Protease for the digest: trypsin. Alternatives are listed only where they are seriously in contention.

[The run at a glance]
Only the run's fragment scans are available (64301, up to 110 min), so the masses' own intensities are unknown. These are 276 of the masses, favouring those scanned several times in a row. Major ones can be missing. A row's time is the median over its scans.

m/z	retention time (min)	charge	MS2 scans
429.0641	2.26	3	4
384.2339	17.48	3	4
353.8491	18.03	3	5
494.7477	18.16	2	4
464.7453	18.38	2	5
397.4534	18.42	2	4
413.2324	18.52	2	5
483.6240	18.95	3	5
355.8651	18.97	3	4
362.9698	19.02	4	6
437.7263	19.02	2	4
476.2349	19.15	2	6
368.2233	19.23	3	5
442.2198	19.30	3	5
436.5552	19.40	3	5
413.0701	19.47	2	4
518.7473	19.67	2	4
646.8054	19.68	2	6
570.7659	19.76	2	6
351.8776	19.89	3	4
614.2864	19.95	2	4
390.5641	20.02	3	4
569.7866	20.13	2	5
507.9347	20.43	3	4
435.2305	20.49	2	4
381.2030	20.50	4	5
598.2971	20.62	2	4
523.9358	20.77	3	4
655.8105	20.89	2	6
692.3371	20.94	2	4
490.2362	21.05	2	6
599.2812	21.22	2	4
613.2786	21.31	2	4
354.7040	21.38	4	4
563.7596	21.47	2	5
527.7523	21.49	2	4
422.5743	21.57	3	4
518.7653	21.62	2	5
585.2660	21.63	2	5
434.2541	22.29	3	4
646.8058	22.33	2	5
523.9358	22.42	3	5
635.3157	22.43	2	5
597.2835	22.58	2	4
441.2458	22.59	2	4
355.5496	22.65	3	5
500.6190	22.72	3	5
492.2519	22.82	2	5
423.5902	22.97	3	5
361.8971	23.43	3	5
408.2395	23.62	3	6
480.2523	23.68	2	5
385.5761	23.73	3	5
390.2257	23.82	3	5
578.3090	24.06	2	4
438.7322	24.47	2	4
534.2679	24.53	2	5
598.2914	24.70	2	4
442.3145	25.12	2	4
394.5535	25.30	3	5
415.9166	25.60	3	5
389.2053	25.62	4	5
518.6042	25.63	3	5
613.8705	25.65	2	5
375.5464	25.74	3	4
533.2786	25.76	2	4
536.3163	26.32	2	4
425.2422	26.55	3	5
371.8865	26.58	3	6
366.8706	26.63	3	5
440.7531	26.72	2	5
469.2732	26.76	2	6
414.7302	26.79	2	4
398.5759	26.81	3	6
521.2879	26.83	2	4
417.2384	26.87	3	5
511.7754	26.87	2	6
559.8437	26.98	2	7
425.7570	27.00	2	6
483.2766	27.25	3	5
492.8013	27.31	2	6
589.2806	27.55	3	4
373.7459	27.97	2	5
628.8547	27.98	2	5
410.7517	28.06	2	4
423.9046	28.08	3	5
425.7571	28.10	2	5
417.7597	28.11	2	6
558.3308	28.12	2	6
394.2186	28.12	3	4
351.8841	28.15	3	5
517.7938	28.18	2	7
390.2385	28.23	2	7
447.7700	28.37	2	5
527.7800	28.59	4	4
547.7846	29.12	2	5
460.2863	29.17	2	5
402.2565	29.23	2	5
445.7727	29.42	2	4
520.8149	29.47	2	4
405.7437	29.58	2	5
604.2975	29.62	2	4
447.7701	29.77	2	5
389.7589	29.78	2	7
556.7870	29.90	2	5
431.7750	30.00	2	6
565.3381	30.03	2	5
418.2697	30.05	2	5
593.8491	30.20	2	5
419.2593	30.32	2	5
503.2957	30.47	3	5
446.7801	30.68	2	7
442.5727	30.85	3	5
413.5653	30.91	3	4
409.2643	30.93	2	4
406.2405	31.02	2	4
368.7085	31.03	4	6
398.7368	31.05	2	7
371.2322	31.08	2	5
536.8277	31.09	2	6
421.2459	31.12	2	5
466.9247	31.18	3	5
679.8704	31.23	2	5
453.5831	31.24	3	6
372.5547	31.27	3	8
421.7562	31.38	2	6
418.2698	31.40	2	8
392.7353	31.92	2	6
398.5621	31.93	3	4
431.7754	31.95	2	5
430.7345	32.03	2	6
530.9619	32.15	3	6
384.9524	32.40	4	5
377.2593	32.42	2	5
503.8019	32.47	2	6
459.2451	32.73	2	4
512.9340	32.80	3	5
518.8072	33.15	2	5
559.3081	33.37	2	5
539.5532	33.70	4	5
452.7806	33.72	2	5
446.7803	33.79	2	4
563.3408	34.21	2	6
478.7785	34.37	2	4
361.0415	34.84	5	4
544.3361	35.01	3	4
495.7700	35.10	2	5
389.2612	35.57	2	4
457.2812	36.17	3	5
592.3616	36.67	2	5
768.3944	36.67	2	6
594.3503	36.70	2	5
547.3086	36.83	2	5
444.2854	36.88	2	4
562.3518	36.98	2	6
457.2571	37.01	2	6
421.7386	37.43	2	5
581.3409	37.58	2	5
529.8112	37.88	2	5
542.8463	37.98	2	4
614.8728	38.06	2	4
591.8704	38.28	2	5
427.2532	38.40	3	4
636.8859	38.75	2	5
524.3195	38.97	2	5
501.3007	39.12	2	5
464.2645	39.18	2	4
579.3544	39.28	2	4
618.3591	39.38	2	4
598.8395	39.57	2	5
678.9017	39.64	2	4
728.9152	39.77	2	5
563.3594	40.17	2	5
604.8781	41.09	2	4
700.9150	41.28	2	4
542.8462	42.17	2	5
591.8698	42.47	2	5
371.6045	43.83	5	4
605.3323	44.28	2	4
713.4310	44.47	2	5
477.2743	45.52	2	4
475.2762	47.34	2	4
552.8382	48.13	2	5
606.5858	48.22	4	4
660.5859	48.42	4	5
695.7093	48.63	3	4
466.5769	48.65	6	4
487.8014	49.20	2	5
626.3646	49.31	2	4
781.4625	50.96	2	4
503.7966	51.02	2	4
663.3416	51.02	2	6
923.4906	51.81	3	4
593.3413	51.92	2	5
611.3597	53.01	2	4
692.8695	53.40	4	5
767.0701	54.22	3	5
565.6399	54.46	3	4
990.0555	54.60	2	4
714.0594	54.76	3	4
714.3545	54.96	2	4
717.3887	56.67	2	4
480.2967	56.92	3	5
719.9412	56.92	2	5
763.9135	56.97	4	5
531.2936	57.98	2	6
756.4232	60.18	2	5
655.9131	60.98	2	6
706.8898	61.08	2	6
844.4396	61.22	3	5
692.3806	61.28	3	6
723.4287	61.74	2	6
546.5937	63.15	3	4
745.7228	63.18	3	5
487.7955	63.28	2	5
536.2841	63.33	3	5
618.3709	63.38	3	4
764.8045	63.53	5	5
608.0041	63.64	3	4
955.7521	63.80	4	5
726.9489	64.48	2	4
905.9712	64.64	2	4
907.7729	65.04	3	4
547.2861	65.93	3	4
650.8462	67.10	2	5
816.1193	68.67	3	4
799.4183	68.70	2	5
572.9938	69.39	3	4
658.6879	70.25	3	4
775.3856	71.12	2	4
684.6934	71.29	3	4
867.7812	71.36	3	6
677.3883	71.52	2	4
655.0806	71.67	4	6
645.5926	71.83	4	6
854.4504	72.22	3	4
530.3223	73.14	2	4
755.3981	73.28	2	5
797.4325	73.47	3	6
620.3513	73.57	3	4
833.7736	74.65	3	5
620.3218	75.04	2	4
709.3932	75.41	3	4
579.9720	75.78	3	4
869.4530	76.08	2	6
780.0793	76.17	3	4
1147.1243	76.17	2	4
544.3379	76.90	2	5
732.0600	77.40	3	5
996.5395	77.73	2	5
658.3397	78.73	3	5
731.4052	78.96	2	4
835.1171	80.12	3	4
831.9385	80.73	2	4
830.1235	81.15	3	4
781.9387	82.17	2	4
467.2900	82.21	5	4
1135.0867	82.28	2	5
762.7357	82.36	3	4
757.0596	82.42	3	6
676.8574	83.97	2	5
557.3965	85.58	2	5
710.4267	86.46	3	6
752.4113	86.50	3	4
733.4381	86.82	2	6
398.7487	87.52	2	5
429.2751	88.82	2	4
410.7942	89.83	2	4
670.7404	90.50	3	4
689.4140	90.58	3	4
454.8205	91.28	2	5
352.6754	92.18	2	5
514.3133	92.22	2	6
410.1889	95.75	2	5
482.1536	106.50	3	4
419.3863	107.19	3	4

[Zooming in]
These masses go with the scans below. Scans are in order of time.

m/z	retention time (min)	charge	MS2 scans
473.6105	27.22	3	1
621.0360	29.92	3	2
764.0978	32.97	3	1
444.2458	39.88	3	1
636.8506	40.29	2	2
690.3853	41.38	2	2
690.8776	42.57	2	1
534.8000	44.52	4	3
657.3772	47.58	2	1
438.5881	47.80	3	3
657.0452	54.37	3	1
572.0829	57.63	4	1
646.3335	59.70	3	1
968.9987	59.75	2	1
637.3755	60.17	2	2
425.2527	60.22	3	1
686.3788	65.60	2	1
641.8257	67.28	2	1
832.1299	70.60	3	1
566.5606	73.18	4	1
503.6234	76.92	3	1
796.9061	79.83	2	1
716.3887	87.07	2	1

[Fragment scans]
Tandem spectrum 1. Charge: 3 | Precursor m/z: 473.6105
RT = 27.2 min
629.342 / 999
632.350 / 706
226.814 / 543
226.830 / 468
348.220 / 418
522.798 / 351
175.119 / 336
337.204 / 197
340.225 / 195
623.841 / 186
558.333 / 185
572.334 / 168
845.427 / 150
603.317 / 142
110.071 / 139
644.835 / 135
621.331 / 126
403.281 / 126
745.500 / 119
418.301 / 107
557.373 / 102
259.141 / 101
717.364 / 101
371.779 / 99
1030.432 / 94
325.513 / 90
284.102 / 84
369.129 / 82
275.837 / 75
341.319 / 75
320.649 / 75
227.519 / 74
Marked peaks: 175.119 y1; 259.141 y2-NH3; 418.301 b1; 522.798 b7^2; 557.373 b2-NH3; 572.334 b8^2; 603.317 y6; 717.364 y7; 845.427 y8
Proposed peptide: (tmtpro)-IRQNGGNVTR - very strong

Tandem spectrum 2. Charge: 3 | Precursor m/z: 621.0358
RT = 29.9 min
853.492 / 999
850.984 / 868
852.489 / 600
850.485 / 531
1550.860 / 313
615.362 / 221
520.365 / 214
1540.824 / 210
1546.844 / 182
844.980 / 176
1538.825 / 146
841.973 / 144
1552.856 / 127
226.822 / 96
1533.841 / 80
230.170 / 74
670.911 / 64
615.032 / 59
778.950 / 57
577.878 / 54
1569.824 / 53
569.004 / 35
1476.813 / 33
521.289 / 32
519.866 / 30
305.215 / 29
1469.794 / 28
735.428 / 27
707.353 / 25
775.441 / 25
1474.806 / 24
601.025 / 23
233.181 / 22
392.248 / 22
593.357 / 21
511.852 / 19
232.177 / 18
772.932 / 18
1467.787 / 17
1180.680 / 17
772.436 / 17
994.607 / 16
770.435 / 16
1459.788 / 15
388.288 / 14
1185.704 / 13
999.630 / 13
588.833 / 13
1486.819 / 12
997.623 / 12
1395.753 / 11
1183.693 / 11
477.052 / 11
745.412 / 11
Marked peaks: 305.215 tag ion; 392.248 b1; 511.852 y3-NH3^2; 520.365 y3^2; 521.289 b2; 577.878 y4^2; 615.032 parent-H2O^3; 615.362 parent-NH3^3; 670.911 y6^2; 707.353 b4; 735.428 y7^2
Proposed peptide: (tmtpro)-SEGEDK(tmtpro)K(tmtpro)R - strong

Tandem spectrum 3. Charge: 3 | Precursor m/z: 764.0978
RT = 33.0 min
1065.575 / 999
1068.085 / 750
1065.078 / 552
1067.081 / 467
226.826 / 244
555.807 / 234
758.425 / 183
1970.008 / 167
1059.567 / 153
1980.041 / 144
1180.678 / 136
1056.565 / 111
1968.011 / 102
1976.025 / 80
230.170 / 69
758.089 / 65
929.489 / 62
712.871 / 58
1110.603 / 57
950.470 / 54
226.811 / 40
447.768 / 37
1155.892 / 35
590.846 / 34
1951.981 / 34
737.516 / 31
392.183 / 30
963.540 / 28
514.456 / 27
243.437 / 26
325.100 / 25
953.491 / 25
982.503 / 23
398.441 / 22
Marked peaks: 447.768 y5^2; 555.807 y7^2; 590.846 b5^2; 712.871 y10^2; 737.516 b1; 758.089 parent-H2O^3; 758.425 parent-NH3^3; 1110.603 y7; 1180.678 b5
Proposed peptide: (tmtpro)-K(tmtpro)EQADSERESAK(tmtpro) - strong

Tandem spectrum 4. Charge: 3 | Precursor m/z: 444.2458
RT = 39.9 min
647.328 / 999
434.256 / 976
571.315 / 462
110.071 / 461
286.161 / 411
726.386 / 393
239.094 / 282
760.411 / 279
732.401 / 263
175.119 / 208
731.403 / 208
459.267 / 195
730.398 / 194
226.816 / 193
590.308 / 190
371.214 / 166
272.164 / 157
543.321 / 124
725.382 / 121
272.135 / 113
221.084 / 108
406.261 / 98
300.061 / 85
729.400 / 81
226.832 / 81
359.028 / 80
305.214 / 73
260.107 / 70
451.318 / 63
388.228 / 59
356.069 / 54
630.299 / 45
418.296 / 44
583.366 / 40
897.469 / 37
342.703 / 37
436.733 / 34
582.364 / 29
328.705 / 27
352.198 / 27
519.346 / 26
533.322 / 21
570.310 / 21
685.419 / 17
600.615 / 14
Marked peaks: 110.071 imm. H; 175.119 y1; 260.107 internal GMA; 272.135 y2-NH3; 286.161 b2^2; 305.214 tag ion; 342.703 b3^2; 371.214 b4^2; 388.228 y3; 406.261 a1; 434.256 b1; 436.733 b5^2; 459.267 y4; 543.321 a2; 571.315 b2; 590.308 y5; 630.299 y6-NH3; 647.328 y6; 760.411 y7; 897.469 y8
Proposed peptide: (tmtpro)-EHLGMAVNR - very strong

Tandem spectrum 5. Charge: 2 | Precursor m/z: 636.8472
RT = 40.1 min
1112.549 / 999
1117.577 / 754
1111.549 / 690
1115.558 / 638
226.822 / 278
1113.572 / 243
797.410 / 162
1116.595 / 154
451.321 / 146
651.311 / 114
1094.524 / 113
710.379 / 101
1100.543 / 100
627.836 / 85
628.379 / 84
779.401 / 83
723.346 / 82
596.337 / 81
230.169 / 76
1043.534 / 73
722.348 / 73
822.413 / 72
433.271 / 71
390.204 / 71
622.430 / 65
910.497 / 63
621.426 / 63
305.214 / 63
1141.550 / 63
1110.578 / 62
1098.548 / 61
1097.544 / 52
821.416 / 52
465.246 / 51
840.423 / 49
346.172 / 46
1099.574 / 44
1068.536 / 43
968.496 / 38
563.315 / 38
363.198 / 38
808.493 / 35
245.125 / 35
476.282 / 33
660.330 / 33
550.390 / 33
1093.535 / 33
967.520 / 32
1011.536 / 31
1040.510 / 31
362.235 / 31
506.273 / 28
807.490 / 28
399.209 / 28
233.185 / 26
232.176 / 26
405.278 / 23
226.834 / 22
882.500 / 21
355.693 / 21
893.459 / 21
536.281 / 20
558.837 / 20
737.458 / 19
Marked peaks: 245.125 y2-NH3; 305.214 tag ion; 346.172 y3-NH3; 362.235 b1; 363.198 y3; 405.278 a2; 433.271 b2; 476.282 y4; 563.315 y5; 596.337 b3; 627.836 parent-H2O^2; 660.330 y6-NH3; 710.379 b4; 779.401 b5-H2O; 797.410 b5; 822.413 y7-H2O; 840.423 y7; 882.500 a6; 893.459 b6-NH3; 910.497 b6; 1011.536 b7
Proposed peptide: (tmtpro)-GAYNSITSR - very strong

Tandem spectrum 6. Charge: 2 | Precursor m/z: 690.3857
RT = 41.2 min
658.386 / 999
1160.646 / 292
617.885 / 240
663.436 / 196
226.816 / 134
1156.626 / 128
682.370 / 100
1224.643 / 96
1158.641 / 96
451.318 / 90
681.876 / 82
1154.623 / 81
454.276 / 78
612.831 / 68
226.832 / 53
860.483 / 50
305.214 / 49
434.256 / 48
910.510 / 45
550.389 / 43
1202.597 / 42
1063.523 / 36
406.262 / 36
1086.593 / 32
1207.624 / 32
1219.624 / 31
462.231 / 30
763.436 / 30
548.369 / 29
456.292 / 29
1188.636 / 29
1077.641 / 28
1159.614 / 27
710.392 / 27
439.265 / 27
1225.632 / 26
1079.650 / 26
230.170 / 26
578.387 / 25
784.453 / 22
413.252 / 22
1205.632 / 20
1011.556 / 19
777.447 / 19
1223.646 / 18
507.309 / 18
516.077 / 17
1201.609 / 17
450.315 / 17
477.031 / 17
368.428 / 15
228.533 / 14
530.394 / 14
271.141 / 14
Marked peaks: 305.214 tag ion; 406.262 b1; 439.265 y4-NH3; 456.292 y4; 507.309 b2; 578.387 a3; 658.386 parent-CH4SO^2; 681.876 parent-NH3^2; 710.392 y7-CH4SO; 777.447 b5; 860.483 b6-CH4SO; 910.510 y9-CH4SO; 1188.636 b9-NH3
Proposed peptide: (tmtpro)-TTVNGM(ox)PALR - strong

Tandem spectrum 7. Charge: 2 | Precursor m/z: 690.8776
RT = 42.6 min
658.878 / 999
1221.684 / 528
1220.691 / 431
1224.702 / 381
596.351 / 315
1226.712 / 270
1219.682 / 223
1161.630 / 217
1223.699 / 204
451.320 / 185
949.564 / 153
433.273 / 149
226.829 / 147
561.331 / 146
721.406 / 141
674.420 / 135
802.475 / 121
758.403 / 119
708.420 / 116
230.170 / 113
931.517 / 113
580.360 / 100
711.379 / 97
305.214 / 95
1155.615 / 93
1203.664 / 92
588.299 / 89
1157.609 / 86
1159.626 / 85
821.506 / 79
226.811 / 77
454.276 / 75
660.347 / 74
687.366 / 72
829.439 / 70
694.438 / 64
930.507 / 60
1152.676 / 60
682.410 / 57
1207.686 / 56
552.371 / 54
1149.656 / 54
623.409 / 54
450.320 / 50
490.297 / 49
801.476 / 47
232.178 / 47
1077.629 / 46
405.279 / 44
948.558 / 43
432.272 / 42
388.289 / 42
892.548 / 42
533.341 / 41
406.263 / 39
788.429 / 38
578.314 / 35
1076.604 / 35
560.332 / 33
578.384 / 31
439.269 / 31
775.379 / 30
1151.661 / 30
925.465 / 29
Marked peaks: 305.214 tag ion; 406.263 b1; 439.269 y4-NH3; 578.384 a3; 596.351 y6-CH4SO; 658.878 parent-CH4SO^2; 660.347 y6; 711.379 y7-CH4SO; 721.406 b4; 775.379 y7; 925.465 b6
Proposed peptide: (tmtpro)-TTVN(deam)GM(ox)PALR - weak

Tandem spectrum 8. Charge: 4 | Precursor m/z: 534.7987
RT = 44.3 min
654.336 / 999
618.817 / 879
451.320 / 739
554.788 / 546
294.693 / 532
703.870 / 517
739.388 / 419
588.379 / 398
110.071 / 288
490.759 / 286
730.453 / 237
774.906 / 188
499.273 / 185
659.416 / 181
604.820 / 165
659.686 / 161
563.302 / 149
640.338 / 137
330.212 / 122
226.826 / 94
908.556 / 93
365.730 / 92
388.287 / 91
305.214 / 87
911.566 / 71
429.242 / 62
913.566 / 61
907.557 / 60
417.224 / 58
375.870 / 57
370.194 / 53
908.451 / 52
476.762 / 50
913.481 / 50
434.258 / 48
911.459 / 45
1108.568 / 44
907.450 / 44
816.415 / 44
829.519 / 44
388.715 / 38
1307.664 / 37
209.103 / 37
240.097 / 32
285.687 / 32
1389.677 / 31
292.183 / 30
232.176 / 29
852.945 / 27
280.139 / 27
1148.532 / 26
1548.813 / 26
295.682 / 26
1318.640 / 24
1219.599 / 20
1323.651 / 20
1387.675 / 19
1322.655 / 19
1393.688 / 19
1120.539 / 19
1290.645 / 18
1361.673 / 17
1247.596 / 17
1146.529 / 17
Marked peaks: 110.071 imm. H; 209.103 internal AH; 280.139 internal AAH; 294.693 y2^2; 295.682 b2^2; 305.214 tag ion; 330.212 y3^2; 365.730 y4^2; 388.715 b4^2; 417.224 b5^2; 434.258 b1; 451.320 y1; 490.759 b6^2; 554.788 b7^2; 588.379 y2; 618.817 b8^2; 654.336 b9^2; 659.416 y3; 703.870 b10^2; 730.453 y4; 739.388 b11^2; 774.906 b12^2; 816.415 b5-NH3; 829.519 y5; 1108.568 b7; 1219.599 b8-NH3; 1290.645 b9-NH3; 1307.664 b9; 1548.813 b12
Proposed peptide: (tmtpro)-ERGEGFQQAVAAHK(tmtpro) - very strong

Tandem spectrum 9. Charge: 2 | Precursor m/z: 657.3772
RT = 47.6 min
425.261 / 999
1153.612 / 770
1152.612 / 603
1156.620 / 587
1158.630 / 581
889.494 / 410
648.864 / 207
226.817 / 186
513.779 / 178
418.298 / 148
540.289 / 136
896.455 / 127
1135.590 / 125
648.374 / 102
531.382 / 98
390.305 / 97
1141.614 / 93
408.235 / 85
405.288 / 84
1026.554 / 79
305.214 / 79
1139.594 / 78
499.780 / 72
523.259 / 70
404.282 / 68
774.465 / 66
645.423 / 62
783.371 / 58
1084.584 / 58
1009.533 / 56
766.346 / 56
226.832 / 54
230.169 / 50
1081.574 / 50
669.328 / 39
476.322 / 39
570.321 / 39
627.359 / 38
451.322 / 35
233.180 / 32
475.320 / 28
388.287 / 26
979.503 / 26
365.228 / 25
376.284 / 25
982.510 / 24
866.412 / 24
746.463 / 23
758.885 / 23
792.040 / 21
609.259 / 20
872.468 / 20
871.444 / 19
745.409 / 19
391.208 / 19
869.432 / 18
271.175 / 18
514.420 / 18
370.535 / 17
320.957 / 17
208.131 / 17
Marked peaks: 271.175 y2-NH3; 305.214 tag ion; 390.305 a1; 408.235 y3-NH3; 418.298 b1; 425.261 y3; 513.779 b6^2; 523.259 y4-NH3; 531.382 b2; 540.289 y4; 570.321 b7^2; 645.423 b3; 648.374 parent-H2O^2; 648.864 parent-NH3^2; 669.328 y5; 766.346 y6-NH3; 774.465 b4; 783.371 y6; 872.468 b5-NH3; 889.494 b5; 896.455 y7; 1009.533 b6-NH3; 1026.554 b6
Proposed peptide: (tmtpro)-LINEDHIR - very strong

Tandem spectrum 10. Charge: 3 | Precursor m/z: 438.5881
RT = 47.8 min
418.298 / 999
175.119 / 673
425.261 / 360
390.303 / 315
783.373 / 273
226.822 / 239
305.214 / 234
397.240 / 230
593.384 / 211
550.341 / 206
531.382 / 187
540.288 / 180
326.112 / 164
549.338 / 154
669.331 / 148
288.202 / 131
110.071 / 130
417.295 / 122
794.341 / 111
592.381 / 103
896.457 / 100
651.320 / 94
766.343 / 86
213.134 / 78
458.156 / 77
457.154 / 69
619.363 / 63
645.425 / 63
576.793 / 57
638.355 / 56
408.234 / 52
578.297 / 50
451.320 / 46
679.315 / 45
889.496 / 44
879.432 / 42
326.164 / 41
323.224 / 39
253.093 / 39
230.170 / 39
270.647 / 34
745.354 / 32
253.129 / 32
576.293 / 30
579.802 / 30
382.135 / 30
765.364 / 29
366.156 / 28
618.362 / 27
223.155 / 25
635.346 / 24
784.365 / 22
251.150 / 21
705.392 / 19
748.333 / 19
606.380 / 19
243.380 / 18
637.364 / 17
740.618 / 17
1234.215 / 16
The same neutral mass as scan 9, in a different charge state and at about the same time. Shared peaks include scan 9's b2, b3, b5, y3, y4, y5, y6 and y7.
Marked peaks: 110.071 imm. H; 175.119 y1; 213.134 y3^2; 223.155 internal HI-CO; 251.150 internal HI; 253.093 internal DH; 270.647 y4^2; 288.202 y2; 305.214 tag ion; 326.164 y5-H2O^2; 382.135 internal EDH; 390.303 a1; 408.234 y3-NH3; 418.298 b1; 425.261 y3; 531.382 b2; 540.288 y4; 645.425 b3; 651.320 y5-H2O; 669.331 y5; 765.364 y6-H2O; 766.343 y6-NH3; 783.373 y6; 879.432 y7-NH3; 889.496 b5; 896.457 y7
Proposed peptide: (tmtpro)-LINEDHIR - very strong

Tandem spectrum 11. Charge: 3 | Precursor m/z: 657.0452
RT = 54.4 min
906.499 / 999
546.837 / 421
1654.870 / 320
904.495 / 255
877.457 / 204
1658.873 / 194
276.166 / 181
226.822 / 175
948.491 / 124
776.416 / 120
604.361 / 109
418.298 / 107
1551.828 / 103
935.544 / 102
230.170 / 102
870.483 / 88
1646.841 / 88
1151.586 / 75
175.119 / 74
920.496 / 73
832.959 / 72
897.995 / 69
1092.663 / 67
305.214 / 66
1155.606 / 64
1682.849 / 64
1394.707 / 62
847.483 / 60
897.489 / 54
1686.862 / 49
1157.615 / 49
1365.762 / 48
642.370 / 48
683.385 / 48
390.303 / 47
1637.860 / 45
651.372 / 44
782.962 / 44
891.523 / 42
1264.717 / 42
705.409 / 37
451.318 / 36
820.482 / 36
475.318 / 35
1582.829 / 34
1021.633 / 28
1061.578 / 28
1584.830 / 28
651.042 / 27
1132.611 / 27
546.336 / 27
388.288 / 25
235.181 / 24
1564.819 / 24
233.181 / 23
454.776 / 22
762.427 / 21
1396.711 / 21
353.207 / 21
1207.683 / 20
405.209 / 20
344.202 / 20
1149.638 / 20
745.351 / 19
Marked peaks: 175.119 y1; 276.166 y2; 305.214 tag ion; 390.303 a1; 405.209 y3; 418.298 b1; 454.776 y5^2; 475.318 b2; 546.837 y7^2; 604.361 b3; 651.042 parent-H2O^3; 651.372 parent-NH3^3; 683.385 y10^2; 705.409 b4; 762.427 b5; 776.416 y12^2; 782.962 b10^2; 820.482 y4-NH3; 847.483 b11^2; 877.457 b6; 891.523 y5-NH3; 920.496 a7; 948.491 b7; 1021.633 y6; 1061.578 b8; 1092.663 y7; 1132.611 b9; 1207.683 y8; 1264.717 y9; 1365.762 y10; 1551.828 y12
Proposed peptide: (tmtpro)-LGETGDAIAK(tmtpro)Q(deam)TR - very strong

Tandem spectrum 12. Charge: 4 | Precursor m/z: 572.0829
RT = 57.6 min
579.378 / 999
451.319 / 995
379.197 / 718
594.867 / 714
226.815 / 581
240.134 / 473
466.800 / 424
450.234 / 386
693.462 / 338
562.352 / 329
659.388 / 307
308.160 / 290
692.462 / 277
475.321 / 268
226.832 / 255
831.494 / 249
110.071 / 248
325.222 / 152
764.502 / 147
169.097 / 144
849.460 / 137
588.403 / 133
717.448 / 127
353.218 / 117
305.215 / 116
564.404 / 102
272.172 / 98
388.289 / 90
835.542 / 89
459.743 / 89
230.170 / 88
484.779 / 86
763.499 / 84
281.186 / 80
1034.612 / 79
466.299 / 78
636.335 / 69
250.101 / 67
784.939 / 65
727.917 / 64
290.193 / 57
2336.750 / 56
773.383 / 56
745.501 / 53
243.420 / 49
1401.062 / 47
Marked peaks: 110.071 imm. H; 305.215 tag ion; 451.319 y1; 475.321 b2; 484.779 b6^2; 564.404 y2; 588.403 b3; 594.867 y7^2; 659.388 y8^2; 717.448 b4; 727.917 y9^2; 784.939 y10^2; 831.494 b5; 849.460 y11^2
Proposed peptide: (tmtpro)-GIIENHEPLREELK(tmtpro) - very strong

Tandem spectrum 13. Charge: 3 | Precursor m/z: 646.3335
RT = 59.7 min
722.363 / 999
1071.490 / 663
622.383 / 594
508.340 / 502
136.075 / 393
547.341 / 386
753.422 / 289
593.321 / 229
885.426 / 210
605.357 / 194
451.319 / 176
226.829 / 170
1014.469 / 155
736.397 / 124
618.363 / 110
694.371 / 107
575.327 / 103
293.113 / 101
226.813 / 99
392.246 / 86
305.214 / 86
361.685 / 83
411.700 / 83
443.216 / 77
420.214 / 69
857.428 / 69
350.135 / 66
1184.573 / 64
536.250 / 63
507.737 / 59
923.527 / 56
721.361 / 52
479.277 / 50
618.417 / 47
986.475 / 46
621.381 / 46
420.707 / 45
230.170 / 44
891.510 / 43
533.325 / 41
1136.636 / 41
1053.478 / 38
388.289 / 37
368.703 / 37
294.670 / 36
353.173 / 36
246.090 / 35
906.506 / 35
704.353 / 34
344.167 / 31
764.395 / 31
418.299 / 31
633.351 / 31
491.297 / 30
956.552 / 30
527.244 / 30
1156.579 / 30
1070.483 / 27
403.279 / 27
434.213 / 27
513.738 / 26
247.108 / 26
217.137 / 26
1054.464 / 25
Marked peaks: 136.075 imm. Y; 246.090 internal MN; 293.113 internal EY; 305.214 tag ion; 350.135 internal YEG; 368.703 y4-NH3^2; 392.246 b1; 451.319 y1; 479.277 b2; 508.340 y2; 593.321 b3; 605.357 y3-NH3; 622.383 y3; 694.371 a4; 704.353 b4-H2O; 722.363 b4; 736.397 y4-NH3; 753.422 y4; 857.428 a5; 885.426 b5; 906.506 y6-NH3; 923.527 y6; 986.475 a6; 1014.469 b6; 1053.478 b7-H2O; 1054.464 b7-NH3; 1071.490 b7; 1156.579 a8; 1184.573 b8
Proposed peptide: (tmtpro)-SSNEYEGLMNGK(tmtpro) - very strong

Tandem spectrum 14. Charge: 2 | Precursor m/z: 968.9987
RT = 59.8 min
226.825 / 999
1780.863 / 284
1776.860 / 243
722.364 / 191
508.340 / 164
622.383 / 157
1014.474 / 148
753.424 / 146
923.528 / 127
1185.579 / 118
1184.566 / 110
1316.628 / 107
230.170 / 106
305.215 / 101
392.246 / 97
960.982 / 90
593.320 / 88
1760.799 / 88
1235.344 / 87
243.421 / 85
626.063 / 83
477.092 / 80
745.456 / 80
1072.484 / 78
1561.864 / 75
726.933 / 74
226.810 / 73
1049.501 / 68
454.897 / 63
The same neutral mass as scan 13, at another charge and at about the same time. Recurring here: scan 13's b3, b4, b6, b8, y2, y3, y4 and y6.
Marked peaks: 305.215 tag ion; 392.246 b1; 508.340 y2; 593.320 b3; 622.383 y3; 722.364 b4; 753.424 y4; 923.528 y6; 1014.474 b6; 1184.566 b8; 1185.579 b8 13C
Proposed peptide: (tmtpro)-SSNEYEGLMNGK(tmtpro) - very strong

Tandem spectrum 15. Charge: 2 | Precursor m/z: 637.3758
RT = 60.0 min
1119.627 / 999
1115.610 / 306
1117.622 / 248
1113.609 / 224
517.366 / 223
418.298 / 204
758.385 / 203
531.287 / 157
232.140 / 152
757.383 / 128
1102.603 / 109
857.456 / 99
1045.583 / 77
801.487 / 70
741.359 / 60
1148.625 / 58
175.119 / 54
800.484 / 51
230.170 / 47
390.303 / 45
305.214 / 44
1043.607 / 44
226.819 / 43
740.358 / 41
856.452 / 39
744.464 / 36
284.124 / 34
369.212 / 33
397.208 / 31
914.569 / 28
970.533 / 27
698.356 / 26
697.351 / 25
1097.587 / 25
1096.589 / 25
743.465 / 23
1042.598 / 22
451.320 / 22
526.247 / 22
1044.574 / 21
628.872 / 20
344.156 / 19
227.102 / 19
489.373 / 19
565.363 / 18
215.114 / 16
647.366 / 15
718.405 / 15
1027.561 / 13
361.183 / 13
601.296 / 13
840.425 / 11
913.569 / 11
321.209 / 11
Marked peaks: 175.119 y1; 215.114 y2-NH3; 232.140 y2; 284.124 internal PEG; 305.214 tag ion; 344.156 y3-NH3; 361.183 y3; 390.303 a1; 397.208 internal PEGI; 418.298 b1; 489.373 a2; 517.366 b2; 526.247 internal PEGIE; 531.287 y5; 740.358 y7-NH3; 743.465 b4; 757.383 y7; 800.484 b5; 856.452 y8; 913.569 b6
Proposed peptide: (tmtpro)-LVPEGIEGR - very strong

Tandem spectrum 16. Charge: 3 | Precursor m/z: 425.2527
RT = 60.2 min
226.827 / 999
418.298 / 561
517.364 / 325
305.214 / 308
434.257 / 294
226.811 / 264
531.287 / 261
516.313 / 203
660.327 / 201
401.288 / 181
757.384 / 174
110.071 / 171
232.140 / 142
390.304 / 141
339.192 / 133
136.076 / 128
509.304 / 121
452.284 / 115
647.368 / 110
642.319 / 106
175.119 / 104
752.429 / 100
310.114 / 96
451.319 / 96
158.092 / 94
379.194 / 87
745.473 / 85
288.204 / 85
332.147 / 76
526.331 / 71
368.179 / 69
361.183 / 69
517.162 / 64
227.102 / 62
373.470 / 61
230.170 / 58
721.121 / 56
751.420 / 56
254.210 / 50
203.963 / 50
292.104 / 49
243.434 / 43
Same neutral mass as scan 15, in a different charge state and at about the same time. Shared peaks include scan 15's b1, b2, y1, y2, y3, y5 and y7.
Marked peaks: 158.092 y1-NH3; 175.119 y1; 232.140 y2; 305.214 tag ion; 361.183 y3; 379.194 y7^2; 390.304 a1; 418.298 b1; 517.364 b2; 531.287 y5; 642.319 y6-H2O; 660.327 y6; 757.384 y7
Proposed peptide: (tmtpro)-LVPEGIEGR - very strong

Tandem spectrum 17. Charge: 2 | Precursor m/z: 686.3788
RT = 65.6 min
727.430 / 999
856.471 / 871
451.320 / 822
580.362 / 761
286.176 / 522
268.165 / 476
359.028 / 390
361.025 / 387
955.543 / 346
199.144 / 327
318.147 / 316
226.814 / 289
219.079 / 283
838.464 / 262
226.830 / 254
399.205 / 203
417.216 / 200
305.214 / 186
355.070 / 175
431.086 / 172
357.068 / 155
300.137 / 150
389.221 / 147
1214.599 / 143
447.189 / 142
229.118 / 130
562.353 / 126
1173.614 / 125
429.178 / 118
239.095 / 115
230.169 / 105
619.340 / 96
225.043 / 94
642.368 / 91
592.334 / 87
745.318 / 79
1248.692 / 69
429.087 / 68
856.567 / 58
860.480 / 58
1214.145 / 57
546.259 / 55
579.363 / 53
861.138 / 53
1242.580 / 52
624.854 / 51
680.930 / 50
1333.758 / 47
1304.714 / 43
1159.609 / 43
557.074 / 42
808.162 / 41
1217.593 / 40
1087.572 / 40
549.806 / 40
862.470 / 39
Marked peaks: 199.144 b2; 219.079 internal SM; 229.118 internal VE; 268.165 b3-H2O; 286.176 b3; 300.137 internal VSM-H2O; 305.214 tag ion; 318.147 internal VSM; 389.221 a4; 399.205 b4-H2O; 417.216 b4; 447.189 internal SMVE; 451.320 y1; 562.353 y2-H2O; 580.362 y2; 727.430 y3; 838.464 y4-H2O; 856.471 y4; 955.543 y5; 1173.614 y7
Proposed peptide: VVSMVEFEK(tmtpro) - very strong

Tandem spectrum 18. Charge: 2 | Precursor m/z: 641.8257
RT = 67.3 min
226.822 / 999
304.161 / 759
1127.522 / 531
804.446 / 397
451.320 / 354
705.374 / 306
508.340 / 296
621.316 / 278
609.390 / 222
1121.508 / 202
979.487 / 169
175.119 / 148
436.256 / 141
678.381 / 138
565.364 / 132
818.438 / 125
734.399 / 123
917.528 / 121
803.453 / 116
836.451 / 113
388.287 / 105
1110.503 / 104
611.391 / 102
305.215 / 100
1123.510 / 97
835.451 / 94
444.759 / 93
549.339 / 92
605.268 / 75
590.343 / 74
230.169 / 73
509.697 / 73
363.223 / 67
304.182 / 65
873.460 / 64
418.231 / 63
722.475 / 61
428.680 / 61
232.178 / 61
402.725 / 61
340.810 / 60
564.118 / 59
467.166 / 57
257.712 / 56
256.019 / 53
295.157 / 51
Marked peaks: 175.119 y1; 304.161 y2; 305.215 tag ion; 436.256 b1; 549.339 b2; 605.268 y4; 678.381 b3; 979.487 b5
Proposed peptide: (tmtpro)-MLEWDER - moderate

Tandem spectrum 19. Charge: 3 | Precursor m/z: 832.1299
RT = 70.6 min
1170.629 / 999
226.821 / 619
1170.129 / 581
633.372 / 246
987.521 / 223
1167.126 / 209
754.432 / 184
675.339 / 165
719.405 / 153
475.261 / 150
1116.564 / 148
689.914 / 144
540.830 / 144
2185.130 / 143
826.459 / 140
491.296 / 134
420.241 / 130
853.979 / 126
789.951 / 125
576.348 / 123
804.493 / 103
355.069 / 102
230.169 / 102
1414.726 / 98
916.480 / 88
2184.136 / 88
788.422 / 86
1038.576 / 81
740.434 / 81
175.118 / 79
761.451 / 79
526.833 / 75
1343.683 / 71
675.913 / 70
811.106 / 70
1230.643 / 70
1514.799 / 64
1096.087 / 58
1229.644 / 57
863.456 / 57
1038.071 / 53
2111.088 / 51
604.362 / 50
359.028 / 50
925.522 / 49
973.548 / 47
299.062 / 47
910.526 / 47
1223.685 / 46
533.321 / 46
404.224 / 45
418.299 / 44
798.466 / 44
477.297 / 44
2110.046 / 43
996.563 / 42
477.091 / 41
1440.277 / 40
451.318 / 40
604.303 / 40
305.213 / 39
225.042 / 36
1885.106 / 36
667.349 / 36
Marked peaks: 175.118 y1; 305.213 tag ion; 404.224 y3; 420.241 b1; 475.261 y4; 491.296 b3^2; 540.830 b4^2; 576.348 b5^2; 604.303 y5; 633.372 b6^2; 675.339 y6; 689.914 b7^2; 754.432 b8^2; 788.422 y7; 789.951 b9^2; 826.459 parent-NH3^3; 853.979 b10^2; 910.526 b11^2; 916.480 y8; 973.548 y15^2; 987.521 y9; 1038.071 y16^2; 1038.576 y16^2 13C; 1116.564 y10; 1229.644 y11; 1230.643 y11 13C; 1343.683 y12; 1414.726 y13
Proposed peptide: (tmtpro)-DEK(tmtpro)VANLEAQLAEAQTR - very strong

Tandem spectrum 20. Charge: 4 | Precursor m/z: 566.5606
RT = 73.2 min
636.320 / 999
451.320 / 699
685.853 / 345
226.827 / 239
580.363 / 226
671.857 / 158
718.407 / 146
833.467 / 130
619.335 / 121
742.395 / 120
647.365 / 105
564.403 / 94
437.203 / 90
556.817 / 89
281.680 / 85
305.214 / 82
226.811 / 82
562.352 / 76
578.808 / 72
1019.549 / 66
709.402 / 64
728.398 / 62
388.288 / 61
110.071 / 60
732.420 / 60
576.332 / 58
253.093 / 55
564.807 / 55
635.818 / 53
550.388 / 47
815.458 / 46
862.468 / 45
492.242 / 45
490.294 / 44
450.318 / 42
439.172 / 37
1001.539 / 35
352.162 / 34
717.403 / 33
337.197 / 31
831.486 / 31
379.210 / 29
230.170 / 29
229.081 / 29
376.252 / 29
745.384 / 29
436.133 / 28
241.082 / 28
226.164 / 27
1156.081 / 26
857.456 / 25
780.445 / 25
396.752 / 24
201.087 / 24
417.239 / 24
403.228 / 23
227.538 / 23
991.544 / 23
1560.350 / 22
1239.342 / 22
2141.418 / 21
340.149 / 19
Marked peaks: 110.071 imm. H; 201.087 internal AE; 226.164 y1^2; 253.093 internal HD; 281.680 y2-H2O^2; 305.214 tag ion; 352.162 internal HDV; 376.252 b1; 439.172 internal WHD; 451.320 y1; 490.294 b2; 562.352 y2-H2O; 578.808 b7^2; 580.363 y2; 619.335 b3; 636.320 b8^2; 685.853 b9^2; 709.402 y3; 732.420 b4; 742.395 b10^2; 780.445 y4; 815.458 b5-H2O; 833.467 b5; 1001.539 b6-H2O; 1019.549 b6
Proposed peptide: (tmtpro)-ANELTWHDVLAEEK(tmtpro) - very strong
Probably mixed in: (tmtpro)-GDVAALNVDALTENQK(tmtpro) (4+), giving 576.332 b3; 647.365 b4; 718.407 b5; 831.486 b6

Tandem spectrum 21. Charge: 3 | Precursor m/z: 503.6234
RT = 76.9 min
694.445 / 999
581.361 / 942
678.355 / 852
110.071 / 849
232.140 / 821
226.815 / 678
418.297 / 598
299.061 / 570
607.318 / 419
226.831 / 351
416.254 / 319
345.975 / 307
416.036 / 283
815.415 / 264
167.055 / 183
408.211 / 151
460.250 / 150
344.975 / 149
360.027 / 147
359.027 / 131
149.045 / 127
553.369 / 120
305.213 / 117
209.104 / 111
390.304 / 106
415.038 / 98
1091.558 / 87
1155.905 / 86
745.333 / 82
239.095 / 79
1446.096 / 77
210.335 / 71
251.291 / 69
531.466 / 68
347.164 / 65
Marked peaks: 110.071 imm. H; 209.104 internal HA; 232.140 y2; 305.213 tag ion; 347.164 y3; 390.304 a1; 408.211 y7^2; 416.254 b4^2; 418.297 b1; 460.250 y4; 553.369 a2; 581.361 b2; 607.318 y5; 678.355 y6; 694.445 b3; 815.415 y7; 1091.558 y9
Proposed peptide: (tmtpro)-IYLHAFLDGR - very strong

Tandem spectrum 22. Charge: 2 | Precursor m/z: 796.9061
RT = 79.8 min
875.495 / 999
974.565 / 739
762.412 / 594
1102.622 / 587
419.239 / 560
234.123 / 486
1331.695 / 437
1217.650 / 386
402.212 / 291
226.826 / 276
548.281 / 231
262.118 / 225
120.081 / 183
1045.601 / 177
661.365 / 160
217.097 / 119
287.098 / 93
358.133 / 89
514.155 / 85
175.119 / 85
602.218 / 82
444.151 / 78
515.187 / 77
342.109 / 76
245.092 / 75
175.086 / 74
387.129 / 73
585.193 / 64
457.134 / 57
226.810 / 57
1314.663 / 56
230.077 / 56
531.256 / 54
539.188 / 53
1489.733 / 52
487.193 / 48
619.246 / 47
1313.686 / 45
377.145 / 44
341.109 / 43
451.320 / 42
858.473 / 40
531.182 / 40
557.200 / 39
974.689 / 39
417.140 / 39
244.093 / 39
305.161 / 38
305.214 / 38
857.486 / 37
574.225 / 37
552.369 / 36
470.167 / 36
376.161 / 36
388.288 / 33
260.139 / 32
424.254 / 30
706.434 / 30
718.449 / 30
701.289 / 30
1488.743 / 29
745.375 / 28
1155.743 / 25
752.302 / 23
Marked peaks: 120.081 imm. F; 175.119 y1; 230.077 internal ND; 234.123 a2; 244.093 internal DGA; 245.092 b2-NH3; 262.118 b2; 287.098 internal NDG; 305.161 y2-NH3; 358.133 internal NDGA; 376.161 b3; 377.145 internal FND; 402.212 y3-NH3; 419.239 y3; 531.182 b5-NH3; 531.256 y4-NH3; 548.281 y4; 602.218 b6-NH3; 619.246 b6; 661.365 y5; 701.289 b7-NH3; 762.412 y6; 857.486 y7-H2O; 858.473 y7-NH3; 875.495 y7; 974.565 y8; 1045.601 y9; 1102.622 y10; 1217.650 y11; 1313.686 y12-H2O; 1314.663 y12-NH3; 1331.695 y12
Proposed peptide: NFNDGAVLTIEPFR - very strong

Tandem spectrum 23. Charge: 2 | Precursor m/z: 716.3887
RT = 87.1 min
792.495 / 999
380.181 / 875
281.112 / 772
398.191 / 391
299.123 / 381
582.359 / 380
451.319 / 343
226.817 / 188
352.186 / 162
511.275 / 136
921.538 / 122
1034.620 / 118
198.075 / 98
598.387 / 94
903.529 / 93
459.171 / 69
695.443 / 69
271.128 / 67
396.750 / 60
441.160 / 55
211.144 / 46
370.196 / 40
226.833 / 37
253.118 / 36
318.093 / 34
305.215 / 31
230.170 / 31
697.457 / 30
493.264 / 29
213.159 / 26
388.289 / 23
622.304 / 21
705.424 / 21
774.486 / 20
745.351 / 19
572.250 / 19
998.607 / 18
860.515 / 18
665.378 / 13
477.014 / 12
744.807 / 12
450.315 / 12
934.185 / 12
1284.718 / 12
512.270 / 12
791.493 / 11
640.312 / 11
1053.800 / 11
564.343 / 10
Marked peaks: -
Proposed peptide: unknown

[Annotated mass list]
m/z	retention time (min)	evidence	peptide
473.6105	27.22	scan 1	(tmtpro)-IRQNGGNVTR
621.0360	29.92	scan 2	(tmtpro)-SEGEDK(tmtpro)K(tmtpro)R
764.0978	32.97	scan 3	(tmtpro)-K(tmtpro)EQADSERESAK(tmtpro)
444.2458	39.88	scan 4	(tmtpro)-EHLGMAVNR
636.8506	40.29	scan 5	(tmtpro)-GAYNSITSR
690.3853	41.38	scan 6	(tmtpro)-TTVNGM(ox)PALR
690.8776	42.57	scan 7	(tmtpro)-TTVN(deam)GM(ox)PALR (uncertain)
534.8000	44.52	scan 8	(tmtpro)-ERGEGFQQAVAAHK(tmtpro)
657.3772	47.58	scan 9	(tmtpro)-LINEDHIR
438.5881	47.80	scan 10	(tmtpro)-LINEDHIR
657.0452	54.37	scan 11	(tmtpro)-LGETGDAIAK(tmtpro)Q(deam)TR
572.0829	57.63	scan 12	(tmtpro)-GIIENHEPLREELK(tmtpro)
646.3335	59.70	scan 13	(tmtpro)-SSNEYEGLMNGK(tmtpro)
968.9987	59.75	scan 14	(tmtpro)-SSNEYEGLMNGK(tmtpro)
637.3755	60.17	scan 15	(tmtpro)-LVPEGIEGR
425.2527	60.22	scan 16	(tmtpro)-LVPEGIEGR
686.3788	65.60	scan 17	VVSMVEFEK(tmtpro)
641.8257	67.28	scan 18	(tmtpro)-MLEWDER (uncertain)
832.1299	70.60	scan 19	(tmtpro)-DEK(tmtpro)VANLEAQLAEAQTR
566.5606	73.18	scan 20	(tmtpro)-ANELTWHDVLAEEK(tmtpro)
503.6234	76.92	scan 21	(tmtpro)-IYLHAFLDGR
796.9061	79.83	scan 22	NFNDGAVLTIEPFR
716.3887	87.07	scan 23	unknown